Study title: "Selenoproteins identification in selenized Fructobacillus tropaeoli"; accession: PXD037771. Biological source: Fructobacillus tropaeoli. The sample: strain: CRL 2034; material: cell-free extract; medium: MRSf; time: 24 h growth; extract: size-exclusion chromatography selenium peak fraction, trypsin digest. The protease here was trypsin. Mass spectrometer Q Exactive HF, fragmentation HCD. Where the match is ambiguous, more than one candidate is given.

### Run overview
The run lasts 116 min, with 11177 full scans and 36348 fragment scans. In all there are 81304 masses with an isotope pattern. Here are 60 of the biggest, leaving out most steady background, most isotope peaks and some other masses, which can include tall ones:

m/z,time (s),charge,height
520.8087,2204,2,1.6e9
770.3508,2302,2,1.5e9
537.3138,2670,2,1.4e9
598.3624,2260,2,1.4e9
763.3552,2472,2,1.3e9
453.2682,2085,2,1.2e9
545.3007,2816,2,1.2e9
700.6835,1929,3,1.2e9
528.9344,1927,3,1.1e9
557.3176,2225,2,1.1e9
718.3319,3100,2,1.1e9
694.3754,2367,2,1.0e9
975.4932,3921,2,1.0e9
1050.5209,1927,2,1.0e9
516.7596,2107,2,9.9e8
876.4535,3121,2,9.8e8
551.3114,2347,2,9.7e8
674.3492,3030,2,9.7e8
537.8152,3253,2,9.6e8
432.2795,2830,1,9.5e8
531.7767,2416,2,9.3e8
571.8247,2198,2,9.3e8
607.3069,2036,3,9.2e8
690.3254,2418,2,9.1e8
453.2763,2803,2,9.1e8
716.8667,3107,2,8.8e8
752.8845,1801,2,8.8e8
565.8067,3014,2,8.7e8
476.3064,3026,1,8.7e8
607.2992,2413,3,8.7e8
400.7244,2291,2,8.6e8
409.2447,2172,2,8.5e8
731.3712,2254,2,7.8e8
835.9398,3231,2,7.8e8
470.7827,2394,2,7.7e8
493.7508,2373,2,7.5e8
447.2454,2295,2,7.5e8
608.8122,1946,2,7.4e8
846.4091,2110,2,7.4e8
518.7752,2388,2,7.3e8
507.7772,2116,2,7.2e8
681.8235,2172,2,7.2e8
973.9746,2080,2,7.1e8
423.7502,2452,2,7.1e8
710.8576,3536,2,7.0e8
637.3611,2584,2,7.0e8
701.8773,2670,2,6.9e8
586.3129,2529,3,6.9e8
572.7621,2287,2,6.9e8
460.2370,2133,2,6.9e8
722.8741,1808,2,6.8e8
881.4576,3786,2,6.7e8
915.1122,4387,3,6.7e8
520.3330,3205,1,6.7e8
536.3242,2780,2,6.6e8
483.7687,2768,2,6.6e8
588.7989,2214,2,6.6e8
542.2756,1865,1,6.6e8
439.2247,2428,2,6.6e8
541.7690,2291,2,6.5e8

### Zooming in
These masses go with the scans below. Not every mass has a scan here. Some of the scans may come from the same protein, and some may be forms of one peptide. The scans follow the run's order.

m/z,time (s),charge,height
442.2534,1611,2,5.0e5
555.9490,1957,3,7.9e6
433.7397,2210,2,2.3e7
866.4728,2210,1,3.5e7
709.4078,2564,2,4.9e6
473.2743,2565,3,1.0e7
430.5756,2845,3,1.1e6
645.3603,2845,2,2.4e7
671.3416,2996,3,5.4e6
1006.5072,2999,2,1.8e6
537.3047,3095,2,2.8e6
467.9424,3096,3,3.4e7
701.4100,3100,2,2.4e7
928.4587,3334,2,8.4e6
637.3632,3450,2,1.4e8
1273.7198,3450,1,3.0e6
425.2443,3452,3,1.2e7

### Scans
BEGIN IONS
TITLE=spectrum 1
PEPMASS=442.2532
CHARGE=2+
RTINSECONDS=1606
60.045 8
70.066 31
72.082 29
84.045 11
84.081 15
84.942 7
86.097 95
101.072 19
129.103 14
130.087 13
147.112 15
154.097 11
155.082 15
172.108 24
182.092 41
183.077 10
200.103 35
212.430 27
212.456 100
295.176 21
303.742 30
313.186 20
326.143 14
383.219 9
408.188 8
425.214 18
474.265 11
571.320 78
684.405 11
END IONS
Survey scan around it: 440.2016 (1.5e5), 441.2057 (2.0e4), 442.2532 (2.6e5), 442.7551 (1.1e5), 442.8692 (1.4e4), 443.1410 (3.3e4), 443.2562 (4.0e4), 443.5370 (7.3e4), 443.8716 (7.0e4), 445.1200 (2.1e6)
Best hit: QAIPGGNVK
Reliability: 0.99
Protein: Large ribosomal subunit protein uL14 (rplN, A0A3F3H444)
Peak assignments: imm P (70.066) | imm V (72.082) | imm Q-NH3 (84.045) | imm K-NH3 (84.081) | imm L/I (86.097) | a1 (101.072) | y1-H2O (129.103) | y1-NH3 (130.087) | y1 (147.112) | PG internal (155.082) | a2 (172.108) | b2-H2O (182.092) | b2-NH3 (183.077) | b2 (200.103) | b3-H2O (295.176) | b3 (313.186) | PGGN internal (326.143) | PGGNV internal (425.214) | y5 (474.265) | y6 (571.320) | y7 (684.405)

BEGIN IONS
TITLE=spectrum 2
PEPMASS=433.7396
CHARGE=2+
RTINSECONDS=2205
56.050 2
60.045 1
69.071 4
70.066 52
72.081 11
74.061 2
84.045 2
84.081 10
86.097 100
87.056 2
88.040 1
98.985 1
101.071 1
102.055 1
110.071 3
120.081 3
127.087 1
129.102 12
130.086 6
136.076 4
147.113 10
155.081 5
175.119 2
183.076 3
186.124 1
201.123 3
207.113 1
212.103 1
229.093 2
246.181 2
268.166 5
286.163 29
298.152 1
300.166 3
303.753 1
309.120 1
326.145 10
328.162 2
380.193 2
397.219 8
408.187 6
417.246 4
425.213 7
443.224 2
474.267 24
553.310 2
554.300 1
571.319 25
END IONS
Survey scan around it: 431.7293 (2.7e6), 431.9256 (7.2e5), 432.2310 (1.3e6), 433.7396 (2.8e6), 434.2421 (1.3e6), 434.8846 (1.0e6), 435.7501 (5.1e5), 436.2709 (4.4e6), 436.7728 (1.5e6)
Against scan 1, the neutral mass is about 17.03 Da lighter. Shared peaks include scan 1's y1, y5 and y6. Moved by the same mass: that scan's b2 to 183.076.
Best hit: [Gln->pyro-Glu]-QAIPGGNVK
Reliability: 0.99
Protein: Large ribosomal subunit protein uL14 (rplN, A0A3F3H444)
Peak assignments: imm P (70.066) | imm V (72.081) | a1 (84.045) | imm K-NH3 (84.081) | imm L/I (86.097) | imm N (87.056) | imm Q (101.071) | y1-H2O (129.102) | y1-NH3 (130.086) | y1 (147.113) | a2 (155.081) | b2 (183.076) | PGG internal (212.103) | GGN internal (229.093) | y2 (246.181) | a3 (268.166) | y6++ (286.163) | PGGN internal (326.145) | GGNV internal (328.162) | y4 (417.246) | PGGNV internal (425.213) | y5 (474.267) | y6 (571.319)

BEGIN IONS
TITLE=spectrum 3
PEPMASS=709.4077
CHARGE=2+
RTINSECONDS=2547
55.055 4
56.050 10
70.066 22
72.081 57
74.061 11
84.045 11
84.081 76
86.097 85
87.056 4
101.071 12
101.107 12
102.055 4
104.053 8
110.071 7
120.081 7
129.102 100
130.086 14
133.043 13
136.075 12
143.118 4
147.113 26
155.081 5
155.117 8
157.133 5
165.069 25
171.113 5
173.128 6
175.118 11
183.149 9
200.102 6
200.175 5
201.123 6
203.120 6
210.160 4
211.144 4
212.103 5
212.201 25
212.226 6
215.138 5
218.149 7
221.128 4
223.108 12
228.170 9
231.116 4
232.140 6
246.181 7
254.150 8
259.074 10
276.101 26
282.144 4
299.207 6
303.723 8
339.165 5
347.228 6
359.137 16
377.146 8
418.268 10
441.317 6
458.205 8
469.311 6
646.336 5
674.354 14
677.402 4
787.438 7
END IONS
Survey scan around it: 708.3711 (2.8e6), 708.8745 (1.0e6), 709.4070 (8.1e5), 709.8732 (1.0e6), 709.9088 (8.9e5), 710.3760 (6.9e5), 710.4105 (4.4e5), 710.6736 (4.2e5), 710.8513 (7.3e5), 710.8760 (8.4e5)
Best hit: KVAGIGDM[Oxidation]IVATVK
Reliability: 0.99
Protein: Large ribosomal subunit protein uL14 (rplN, A0A3F3H444)
Peak assignments: imm V (72.081) | imm T (74.061) | imm K-NH3 (84.081) | imm L/I (86.097) | a1 (101.107) | imm M (104.053) | y1-H2O (129.102) | y1-NH3 (130.086) | y1 (147.113) | a2 (200.175) | b2-H2O (210.160) | b2-NH3 (211.144) | b2 (228.170) | y2 (246.181) | b3 (299.207) | y3 (347.228) | y4 (418.268) | a5 (441.317) | b5 (469.311)

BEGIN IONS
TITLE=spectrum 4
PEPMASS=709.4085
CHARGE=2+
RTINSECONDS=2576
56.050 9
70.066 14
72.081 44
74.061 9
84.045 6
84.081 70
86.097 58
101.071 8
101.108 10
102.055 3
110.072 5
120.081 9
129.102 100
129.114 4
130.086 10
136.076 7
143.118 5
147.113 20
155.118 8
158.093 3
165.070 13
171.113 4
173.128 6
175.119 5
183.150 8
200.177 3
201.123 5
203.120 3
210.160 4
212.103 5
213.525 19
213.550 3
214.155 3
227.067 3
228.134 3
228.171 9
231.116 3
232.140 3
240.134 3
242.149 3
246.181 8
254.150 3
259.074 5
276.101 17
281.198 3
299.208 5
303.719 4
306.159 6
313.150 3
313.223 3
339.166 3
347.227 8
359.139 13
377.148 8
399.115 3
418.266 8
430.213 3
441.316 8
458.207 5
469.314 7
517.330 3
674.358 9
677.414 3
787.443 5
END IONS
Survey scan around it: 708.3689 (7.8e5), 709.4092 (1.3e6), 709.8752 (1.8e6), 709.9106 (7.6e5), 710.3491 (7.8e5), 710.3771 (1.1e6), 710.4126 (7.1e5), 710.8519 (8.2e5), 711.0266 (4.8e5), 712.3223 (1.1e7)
Same precursor as scan 3 and at about the same time. Shared peaks include that scan's b2, b3, b5, y1, y2, y3 and y4.
Best hit: KVAGIGDM[Oxidation]IVATVK
Reliability: 0.99
Protein: Large ribosomal subunit protein uL14 (rplN, A0A3F3H444)
Peak assignments: imm V (72.081) | imm T (74.061) | imm K-NH3 (84.081) | imm L/I (86.097) | a1 (101.108) | y1-H2O (129.102) | y1-NH3 (130.086) | y1 (147.113) | a2 (200.177) | b2-H2O (210.160) | VAG internal (228.134) | b2 (228.171) | AGI internal (242.149) | y2 (246.181) | b3-H2O (281.198) | b3 (299.208) | y3 (347.227) | y4 (418.266) | a5 (441.316) | b5 (469.314) | y5 (517.330)

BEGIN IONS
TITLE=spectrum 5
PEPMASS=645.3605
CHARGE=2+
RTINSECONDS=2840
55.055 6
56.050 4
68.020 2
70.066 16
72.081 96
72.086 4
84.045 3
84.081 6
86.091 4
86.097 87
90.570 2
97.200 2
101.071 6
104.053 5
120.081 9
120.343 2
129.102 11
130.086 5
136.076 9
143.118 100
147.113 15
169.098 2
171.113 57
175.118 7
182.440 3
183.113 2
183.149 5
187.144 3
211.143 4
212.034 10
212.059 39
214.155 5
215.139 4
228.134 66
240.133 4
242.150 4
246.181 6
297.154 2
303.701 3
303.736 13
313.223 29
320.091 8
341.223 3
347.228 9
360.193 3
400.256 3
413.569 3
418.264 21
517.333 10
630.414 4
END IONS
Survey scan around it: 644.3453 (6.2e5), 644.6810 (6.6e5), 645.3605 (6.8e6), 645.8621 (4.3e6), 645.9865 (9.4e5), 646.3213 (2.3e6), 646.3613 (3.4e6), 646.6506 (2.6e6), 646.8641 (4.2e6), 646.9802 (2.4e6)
Relative to scan 3, this peptide measures about 128.09 Da lighter. Shared peaks include that scan's y1, y2, y3 and y4. Moved by the same mass: that scan's b3 to 171.113 (b2 here), b5 to 341.223 (b4 here).
Best hit: VAGIGDM[Oxidation]IVATVK
Reliability: 0.99
Protein: Large ribosomal subunit protein uL14 (rplN, A0A3F3H444)
Peak assignments: imm V (72.081) | imm K-NH3 (84.081) | imm L/I (86.097) | imm M (104.053) | y1-H2O (129.102) | y1-NH3 (130.086) | a2 (143.118) | y1 (147.113) | b2 (171.113) | b3 (228.134) | AGI internal (242.150) | y2 (246.181) | a4 (313.223) | GDM[Oxidation] internal (320.091) | b4 (341.223) | y3 (347.228) | M[Oxidation]IV internal (360.193) | y4-H2O (400.256) | y4 (418.264) | y5 (517.333) | y6 (630.414)

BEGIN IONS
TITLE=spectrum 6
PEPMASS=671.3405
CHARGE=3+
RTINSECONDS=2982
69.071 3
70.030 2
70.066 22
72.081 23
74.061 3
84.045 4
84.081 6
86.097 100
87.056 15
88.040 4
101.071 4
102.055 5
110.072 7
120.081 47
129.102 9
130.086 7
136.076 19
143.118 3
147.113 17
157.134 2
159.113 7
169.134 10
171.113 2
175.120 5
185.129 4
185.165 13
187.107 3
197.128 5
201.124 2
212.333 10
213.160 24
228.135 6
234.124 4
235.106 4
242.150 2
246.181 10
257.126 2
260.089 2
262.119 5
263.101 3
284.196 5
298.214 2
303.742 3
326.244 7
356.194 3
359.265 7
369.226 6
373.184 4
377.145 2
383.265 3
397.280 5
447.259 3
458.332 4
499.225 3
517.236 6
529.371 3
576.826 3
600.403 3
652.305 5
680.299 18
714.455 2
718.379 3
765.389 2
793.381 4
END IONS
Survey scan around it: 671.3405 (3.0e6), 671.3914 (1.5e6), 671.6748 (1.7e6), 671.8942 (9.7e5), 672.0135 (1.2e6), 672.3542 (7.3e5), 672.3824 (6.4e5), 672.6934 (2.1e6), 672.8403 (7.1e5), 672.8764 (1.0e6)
Best hit: RTDGSYINFDENAAVIVK
Reliability: 0.99
Protein: Large ribosomal subunit protein uL14 (rplN, A0A3F3H444)
Peak assignments: imm V (72.081) | y1++ (74.061) | imm E-H2O (84.045) | imm K-NH3 (84.081) | imm L/I (86.097) | imm N (87.056) | imm D (88.040) | imm E (102.055) | imm F (120.081) | y1-H2O (129.102) | y1-NH3 (130.086) | imm Y (136.076) | AV-CO internal (143.118) | y1 (147.113) | AV internal (171.113) | VI-CO internal (185.165) | VI internal (213.160) | IN internal (228.135) | NF-CO internal (234.124) | FD-CO internal (235.106) | AAV internal (242.150) | y2 (246.181) | NAA internal (257.126) | DGS internal (260.089) | NF internal (262.119) | FD internal (263.101) | AVI internal (284.196) | NAAV internal (356.194) | y3 (359.265) | b3 (373.184) | NFD internal (377.145) | AVIV internal (383.265) | y4 (458.332) | b5-H2O (499.225) | b5 (517.236) | y5 (529.371) | y6 (600.403) | a6 (652.305) | b6 (680.299) | y7 (714.455) | a7 (765.389) | b7 (793.381)

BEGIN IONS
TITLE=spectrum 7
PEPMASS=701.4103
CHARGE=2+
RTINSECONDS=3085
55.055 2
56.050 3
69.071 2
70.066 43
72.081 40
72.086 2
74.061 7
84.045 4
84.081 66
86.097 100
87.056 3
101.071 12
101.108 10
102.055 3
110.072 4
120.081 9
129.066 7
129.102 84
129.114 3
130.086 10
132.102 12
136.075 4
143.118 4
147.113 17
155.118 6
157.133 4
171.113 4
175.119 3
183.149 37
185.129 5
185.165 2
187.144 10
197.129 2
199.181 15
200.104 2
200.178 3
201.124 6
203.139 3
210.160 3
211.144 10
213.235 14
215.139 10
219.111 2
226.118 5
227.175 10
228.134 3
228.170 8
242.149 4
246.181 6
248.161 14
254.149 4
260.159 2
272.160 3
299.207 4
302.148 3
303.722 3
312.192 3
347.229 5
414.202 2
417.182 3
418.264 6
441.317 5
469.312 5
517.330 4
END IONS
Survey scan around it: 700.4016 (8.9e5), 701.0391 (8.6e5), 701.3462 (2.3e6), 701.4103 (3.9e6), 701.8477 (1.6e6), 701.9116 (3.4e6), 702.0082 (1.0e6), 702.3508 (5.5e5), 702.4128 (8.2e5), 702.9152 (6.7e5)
Relative to scan 3, the neutral mass is about 15.99 Da lighter. Shared peaks include scan 3's b2, b3, b5, y1, y2, y3 and y4.
Best hit: KVAGIGDMIVATVK
Reliability: 0.99
Protein: Large ribosomal subunit protein uL14 (rplN, A0A3F3H444)
Peak assignments: imm V (72.081) | imm T (74.061) | imm K-NH3 (84.081) | imm L/I (86.097) | a1 (101.108) | y1-H2O (129.102) | y1-NH3 (130.086) | y1 (147.113) | a2 (200.178) | b2-H2O (210.160) | b2-NH3 (211.144) | VAG internal (228.134) | b2 (228.170) | AGI internal (242.149) | y2 (246.181) | VAT-H2O internal (254.149) | VAT internal (272.160) | b3 (299.207) | y3 (347.229) | IGDM internal (417.182) | y4 (418.264) | a5 (441.317) | b5 (469.312) | y5 (517.330)

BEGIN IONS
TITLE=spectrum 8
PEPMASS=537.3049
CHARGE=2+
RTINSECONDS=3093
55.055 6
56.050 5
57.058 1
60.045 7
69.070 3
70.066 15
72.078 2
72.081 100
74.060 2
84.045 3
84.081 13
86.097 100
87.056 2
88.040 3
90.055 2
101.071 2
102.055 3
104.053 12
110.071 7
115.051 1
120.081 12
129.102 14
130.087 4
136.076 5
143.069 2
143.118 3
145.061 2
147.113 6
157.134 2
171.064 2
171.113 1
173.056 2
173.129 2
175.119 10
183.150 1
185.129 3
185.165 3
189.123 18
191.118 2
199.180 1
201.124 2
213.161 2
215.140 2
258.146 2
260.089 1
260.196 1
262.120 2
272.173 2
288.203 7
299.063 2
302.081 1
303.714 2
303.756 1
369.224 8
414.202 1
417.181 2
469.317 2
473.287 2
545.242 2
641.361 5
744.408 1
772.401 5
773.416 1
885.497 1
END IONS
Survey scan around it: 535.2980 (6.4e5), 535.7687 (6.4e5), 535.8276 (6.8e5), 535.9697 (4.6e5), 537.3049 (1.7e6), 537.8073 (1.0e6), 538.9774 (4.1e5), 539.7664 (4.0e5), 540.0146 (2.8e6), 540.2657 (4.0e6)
Relative to scan 7, this peptide measures about 328.21 Da lighter. The peaks in common include that scan's b5. Moved by the same mass: that scan's y4 to 90.055 (y1 here), y5 to 189.123 (y2 here).
Best hit: KVAGIGDMIVA
Reliability: 0.60
Lower-ranked matches: something else - 0.40
Protein: Large ribosomal subunit protein uL14 (rplN, A0A3F3H444), if the peptide is right
Peak assignments: imm V (72.081) | imm K-NH3 (84.081) | imm L/I (86.097) | imm D (88.040) | y1 (90.055) | imm M (104.053) | GD-CO internal (145.061) | y2-H2O (171.113) | GD internal (173.056) | IV-CO internal (185.165) | y2 (189.123) | IV internal (213.161) | IGDM internal (417.181) | b5 (469.317) | b7 (641.361) | a8 (744.408) | b8 (772.401) | b9 (885.497)

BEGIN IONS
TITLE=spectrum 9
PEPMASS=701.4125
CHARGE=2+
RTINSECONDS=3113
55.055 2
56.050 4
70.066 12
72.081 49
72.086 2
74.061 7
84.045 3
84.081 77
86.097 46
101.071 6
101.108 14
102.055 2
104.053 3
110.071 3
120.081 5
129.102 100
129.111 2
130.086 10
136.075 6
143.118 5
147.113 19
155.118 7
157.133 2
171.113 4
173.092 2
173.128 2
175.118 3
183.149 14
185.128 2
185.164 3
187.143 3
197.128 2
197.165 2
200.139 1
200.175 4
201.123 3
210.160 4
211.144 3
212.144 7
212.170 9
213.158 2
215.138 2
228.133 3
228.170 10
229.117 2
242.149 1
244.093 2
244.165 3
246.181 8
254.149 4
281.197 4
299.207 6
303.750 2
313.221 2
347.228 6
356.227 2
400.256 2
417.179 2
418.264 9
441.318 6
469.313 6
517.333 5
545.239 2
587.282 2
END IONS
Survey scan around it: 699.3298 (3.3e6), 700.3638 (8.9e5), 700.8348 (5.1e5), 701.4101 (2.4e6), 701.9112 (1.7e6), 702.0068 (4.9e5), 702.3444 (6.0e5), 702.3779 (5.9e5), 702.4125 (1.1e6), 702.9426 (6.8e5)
The same precursor as scan 7 and at about the same time. The peaks in common include scan 7's b2, b3, b5, y1, y2, y3, y4 and y5.
Best hit: KVAGIGDMIVATVK
Reliability: 0.99
Protein: Large ribosomal subunit protein uL14 (rplN, A0A3F3H444)
Peak assignments: imm V (72.081) | imm T (74.061) | imm K-NH3 (84.081) | imm L/I (86.097) | a1 (101.108) | imm M (104.053) | y1-H2O (129.102) | y1-NH3 (130.086) | y1 (147.113) | a2 (200.175) | b2-H2O (210.160) | b2-NH3 (211.144) | VAG internal (228.133) | b2 (228.170) | AGI internal (242.149) | y2 (246.181) | b3-H2O (281.197) | b3 (299.207) | y3 (347.228) | b4 (356.227) | y4-H2O (400.256) | IGDM internal (417.179) | y4 (418.264) | a5 (441.318) | b5 (469.313) | y5 (517.333)

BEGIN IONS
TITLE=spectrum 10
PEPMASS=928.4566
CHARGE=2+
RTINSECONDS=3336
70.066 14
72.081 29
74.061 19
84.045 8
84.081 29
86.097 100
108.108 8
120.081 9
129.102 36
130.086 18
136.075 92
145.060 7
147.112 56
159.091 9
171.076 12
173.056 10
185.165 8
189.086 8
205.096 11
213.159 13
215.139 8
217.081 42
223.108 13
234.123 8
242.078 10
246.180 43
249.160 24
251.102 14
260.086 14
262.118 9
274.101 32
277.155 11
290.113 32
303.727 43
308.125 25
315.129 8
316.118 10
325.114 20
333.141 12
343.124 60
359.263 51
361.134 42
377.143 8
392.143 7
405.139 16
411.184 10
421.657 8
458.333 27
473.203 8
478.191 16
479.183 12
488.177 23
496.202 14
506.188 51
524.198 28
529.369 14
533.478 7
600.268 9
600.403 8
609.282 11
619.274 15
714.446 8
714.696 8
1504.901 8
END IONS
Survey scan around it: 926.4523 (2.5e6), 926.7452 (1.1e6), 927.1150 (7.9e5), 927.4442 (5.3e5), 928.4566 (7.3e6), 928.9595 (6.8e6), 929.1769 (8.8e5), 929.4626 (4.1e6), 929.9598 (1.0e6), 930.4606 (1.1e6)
Relative to scan 6, the neutral mass is about 156.10 Da lighter. Recurring here: scan 6's y1, y2, y3, y4, y5, y6 and y7. Moved by the same mass: scan 6's b3 to 217.081 (b2 here), b5 to 361.134 (b4 here), b6 to 524.198 (b5 here).
Best hit: TDGSYINFDENAAVIVK
Reliability: 0.99
Protein: Large ribosomal subunit protein uL14 (rplN, A0A3F3H444)
Peak assignments: imm V (72.081) | a1 (74.061) | imm E-H2O (84.045) | imm K-NH3 (84.081) | imm L/I (86.097) | imm F (120.081) | y1-H2O (129.102) | y1-NH3 (130.086) | imm Y (136.075) | GS internal (145.060) | y1 (147.112) | DG internal (173.056) | VI-CO internal (185.165) | a2 (189.086) | VI internal (213.159) | b2 (217.081) | SY-CO internal (223.108) | NF-CO internal (234.123) | DGS-H2O internal (242.078) | y2 (246.180) | YI-CO internal (249.160) | SY internal (251.102) | DGS internal (260.086) | NF internal (262.118) | b3 (274.101) | YI internal (277.155) | GSY-H2O internal (290.113) | GSY internal (308.125) | ENA internal (315.129) | a4 (333.141) | b4-H2O (343.124) | y3 (359.263) | b4 (361.134) | NFD internal (377.143) | FDE internal (392.143) | y4 (458.333) | a5 (496.202) | b5-H2O (506.188) | b5 (524.198) | y5 (529.369) | y6 (600.403) | b6-H2O (619.274) | y7 (714.446)

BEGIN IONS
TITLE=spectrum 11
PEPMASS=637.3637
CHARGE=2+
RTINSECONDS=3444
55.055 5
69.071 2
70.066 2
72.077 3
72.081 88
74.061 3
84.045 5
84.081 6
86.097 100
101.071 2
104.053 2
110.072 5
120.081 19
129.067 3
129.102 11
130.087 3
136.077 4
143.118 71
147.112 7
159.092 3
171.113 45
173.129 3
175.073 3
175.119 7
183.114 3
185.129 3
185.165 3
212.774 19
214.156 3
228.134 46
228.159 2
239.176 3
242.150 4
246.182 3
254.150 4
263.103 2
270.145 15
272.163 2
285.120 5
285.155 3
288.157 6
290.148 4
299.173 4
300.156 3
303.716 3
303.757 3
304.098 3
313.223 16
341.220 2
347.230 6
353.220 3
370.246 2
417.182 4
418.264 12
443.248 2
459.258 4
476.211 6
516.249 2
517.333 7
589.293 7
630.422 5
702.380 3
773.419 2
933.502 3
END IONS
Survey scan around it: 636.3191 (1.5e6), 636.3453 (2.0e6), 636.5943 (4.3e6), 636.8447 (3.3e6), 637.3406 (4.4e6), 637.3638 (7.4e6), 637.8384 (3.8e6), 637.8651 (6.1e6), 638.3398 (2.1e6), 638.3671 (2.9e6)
Relative to scan 5, the neutral mass is about 15.99 Da lighter. Shared peaks include that scan's b3, b4, y1, y2, y3, y4, y5 and y6.
Best hit: VAGIGDMIVATVK
Reliability: 0.99
Protein: Large ribosomal subunit protein uL14 (rplN, A0A3F3H444)
Peak assignments: imm V (72.081) | imm T (74.061) | imm K-NH3 (84.081) | imm L/I (86.097) | AG-CO internal (101.071) | imm M (104.053) | AG internal (129.067) | y1-H2O (129.102) | y1-NH3 (130.087) | a2 (143.118) | y1 (147.112) | b2 (171.113) | b3 (228.134) | AGI internal (242.150) | y2 (246.182) | VAT-H2O internal (254.150) | VAT internal (272.163) | AGIG internal (299.173) | GDM internal (304.098) | a4 (313.223) | b4 (341.220) | y3 (347.230) | IGDM internal (417.182) | y4 (418.264) | y5 (517.333) | y6 (630.422) | y9 (933.502)

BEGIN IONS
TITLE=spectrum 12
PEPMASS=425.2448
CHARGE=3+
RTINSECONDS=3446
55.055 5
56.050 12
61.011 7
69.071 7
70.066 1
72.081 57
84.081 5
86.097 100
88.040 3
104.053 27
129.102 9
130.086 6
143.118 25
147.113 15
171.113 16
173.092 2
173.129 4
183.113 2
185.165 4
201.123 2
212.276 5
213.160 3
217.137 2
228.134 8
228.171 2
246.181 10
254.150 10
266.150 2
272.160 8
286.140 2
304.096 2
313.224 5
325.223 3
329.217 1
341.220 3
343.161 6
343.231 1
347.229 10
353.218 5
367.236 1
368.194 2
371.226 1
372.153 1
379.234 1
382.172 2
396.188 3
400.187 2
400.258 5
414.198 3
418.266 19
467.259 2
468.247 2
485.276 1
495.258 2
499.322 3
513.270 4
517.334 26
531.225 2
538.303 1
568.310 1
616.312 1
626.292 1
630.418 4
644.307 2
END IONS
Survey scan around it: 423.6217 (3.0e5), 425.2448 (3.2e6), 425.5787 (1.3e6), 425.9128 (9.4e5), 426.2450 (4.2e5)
The same neutral mass as scan 11, in a different charge state and at about the same time. Recurring here: scan 11's b3, b4, y1, y2, y3, y4, y5 and y6.
Best hit: VAGIGDMIVATVK
Reliability: 0.99
Protein: Large ribosomal subunit protein uL14 (rplN, A0A3F3H444)
Peak assignments: imm V (72.081) | imm K-NH3 (84.081) | imm L/I (86.097) | imm D (88.040) | imm M (104.053) | y1-H2O (129.102) | y1-NH3 (130.086) | a2 (143.118) | y1 (147.113) | b2 (171.113) | AT internal (173.092) | IV-CO internal (185.165) | y4-NH3++ (201.123) | IV internal (213.160) | b3 (228.134) | y2-H2O (228.171) | y2 (246.181) | VAT-H2O internal (254.150) | VAT internal (272.160) | IGD internal (286.140) | GDM internal (304.096) | a4 (313.224) | y3-H2O (329.217) | b4 (341.220) | GIGD internal (343.161) | y3 (347.229) | VATV internal (371.226) | y4-H2O (400.258) | y4 (418.266) | y9++ (467.259) | a6 (485.276) | b6-H2O (495.258) | y5-H2O (499.322) | b6 (513.270) | y5 (517.334) | a7 (616.312) | b7-H2O (626.292) | y6 (630.418) | b7 (644.307)

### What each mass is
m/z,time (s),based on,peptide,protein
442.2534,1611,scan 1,QAIPGGNVK,rplN
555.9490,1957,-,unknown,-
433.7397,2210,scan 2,[Gln->pyro-Glu]-QAIPGGNVK,rplN
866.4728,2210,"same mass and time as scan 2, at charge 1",[Gln->pyro-Glu]-QAIPGGNVK,rplN
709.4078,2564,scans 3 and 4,KVAGIGDM[Oxidation]IVATVK,rplN
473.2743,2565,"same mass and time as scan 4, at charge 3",KVAGIGDM[Oxidation]IVATVK,rplN
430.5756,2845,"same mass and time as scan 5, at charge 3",VAGIGDM[Oxidation]IVATVK,rplN
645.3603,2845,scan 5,VAGIGDM[Oxidation]IVATVK,rplN
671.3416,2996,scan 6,RTDGSYINFDENAAVIVK,rplN
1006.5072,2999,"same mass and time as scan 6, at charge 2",RTDGSYINFDENAAVIVK,rplN
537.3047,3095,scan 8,KVAGIGDMIVA (uncertain),"rplN, if the peptide is right"
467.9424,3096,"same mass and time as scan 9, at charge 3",KVAGIGDMIVATVK,rplN
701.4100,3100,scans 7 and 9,KVAGIGDMIVATVK,rplN
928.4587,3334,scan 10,TDGSYINFDENAAVIVK,rplN
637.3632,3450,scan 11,VAGIGDMIVATVK,rplN
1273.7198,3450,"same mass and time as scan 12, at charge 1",VAGIGDMIVATVK,rplN
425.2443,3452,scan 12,VAGIGDMIVATVK,rplN

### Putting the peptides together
- Scans 1, 2, 3, 4, 5, 6, 7, 9, 10, 11 and 12: 5 peptides of Large ribosomal subunit protein uL14 (rplN, A0A3F3H444). These scans cover residues 31-53 and 71-88 of its 122 residues. Scan 8 may belong here too.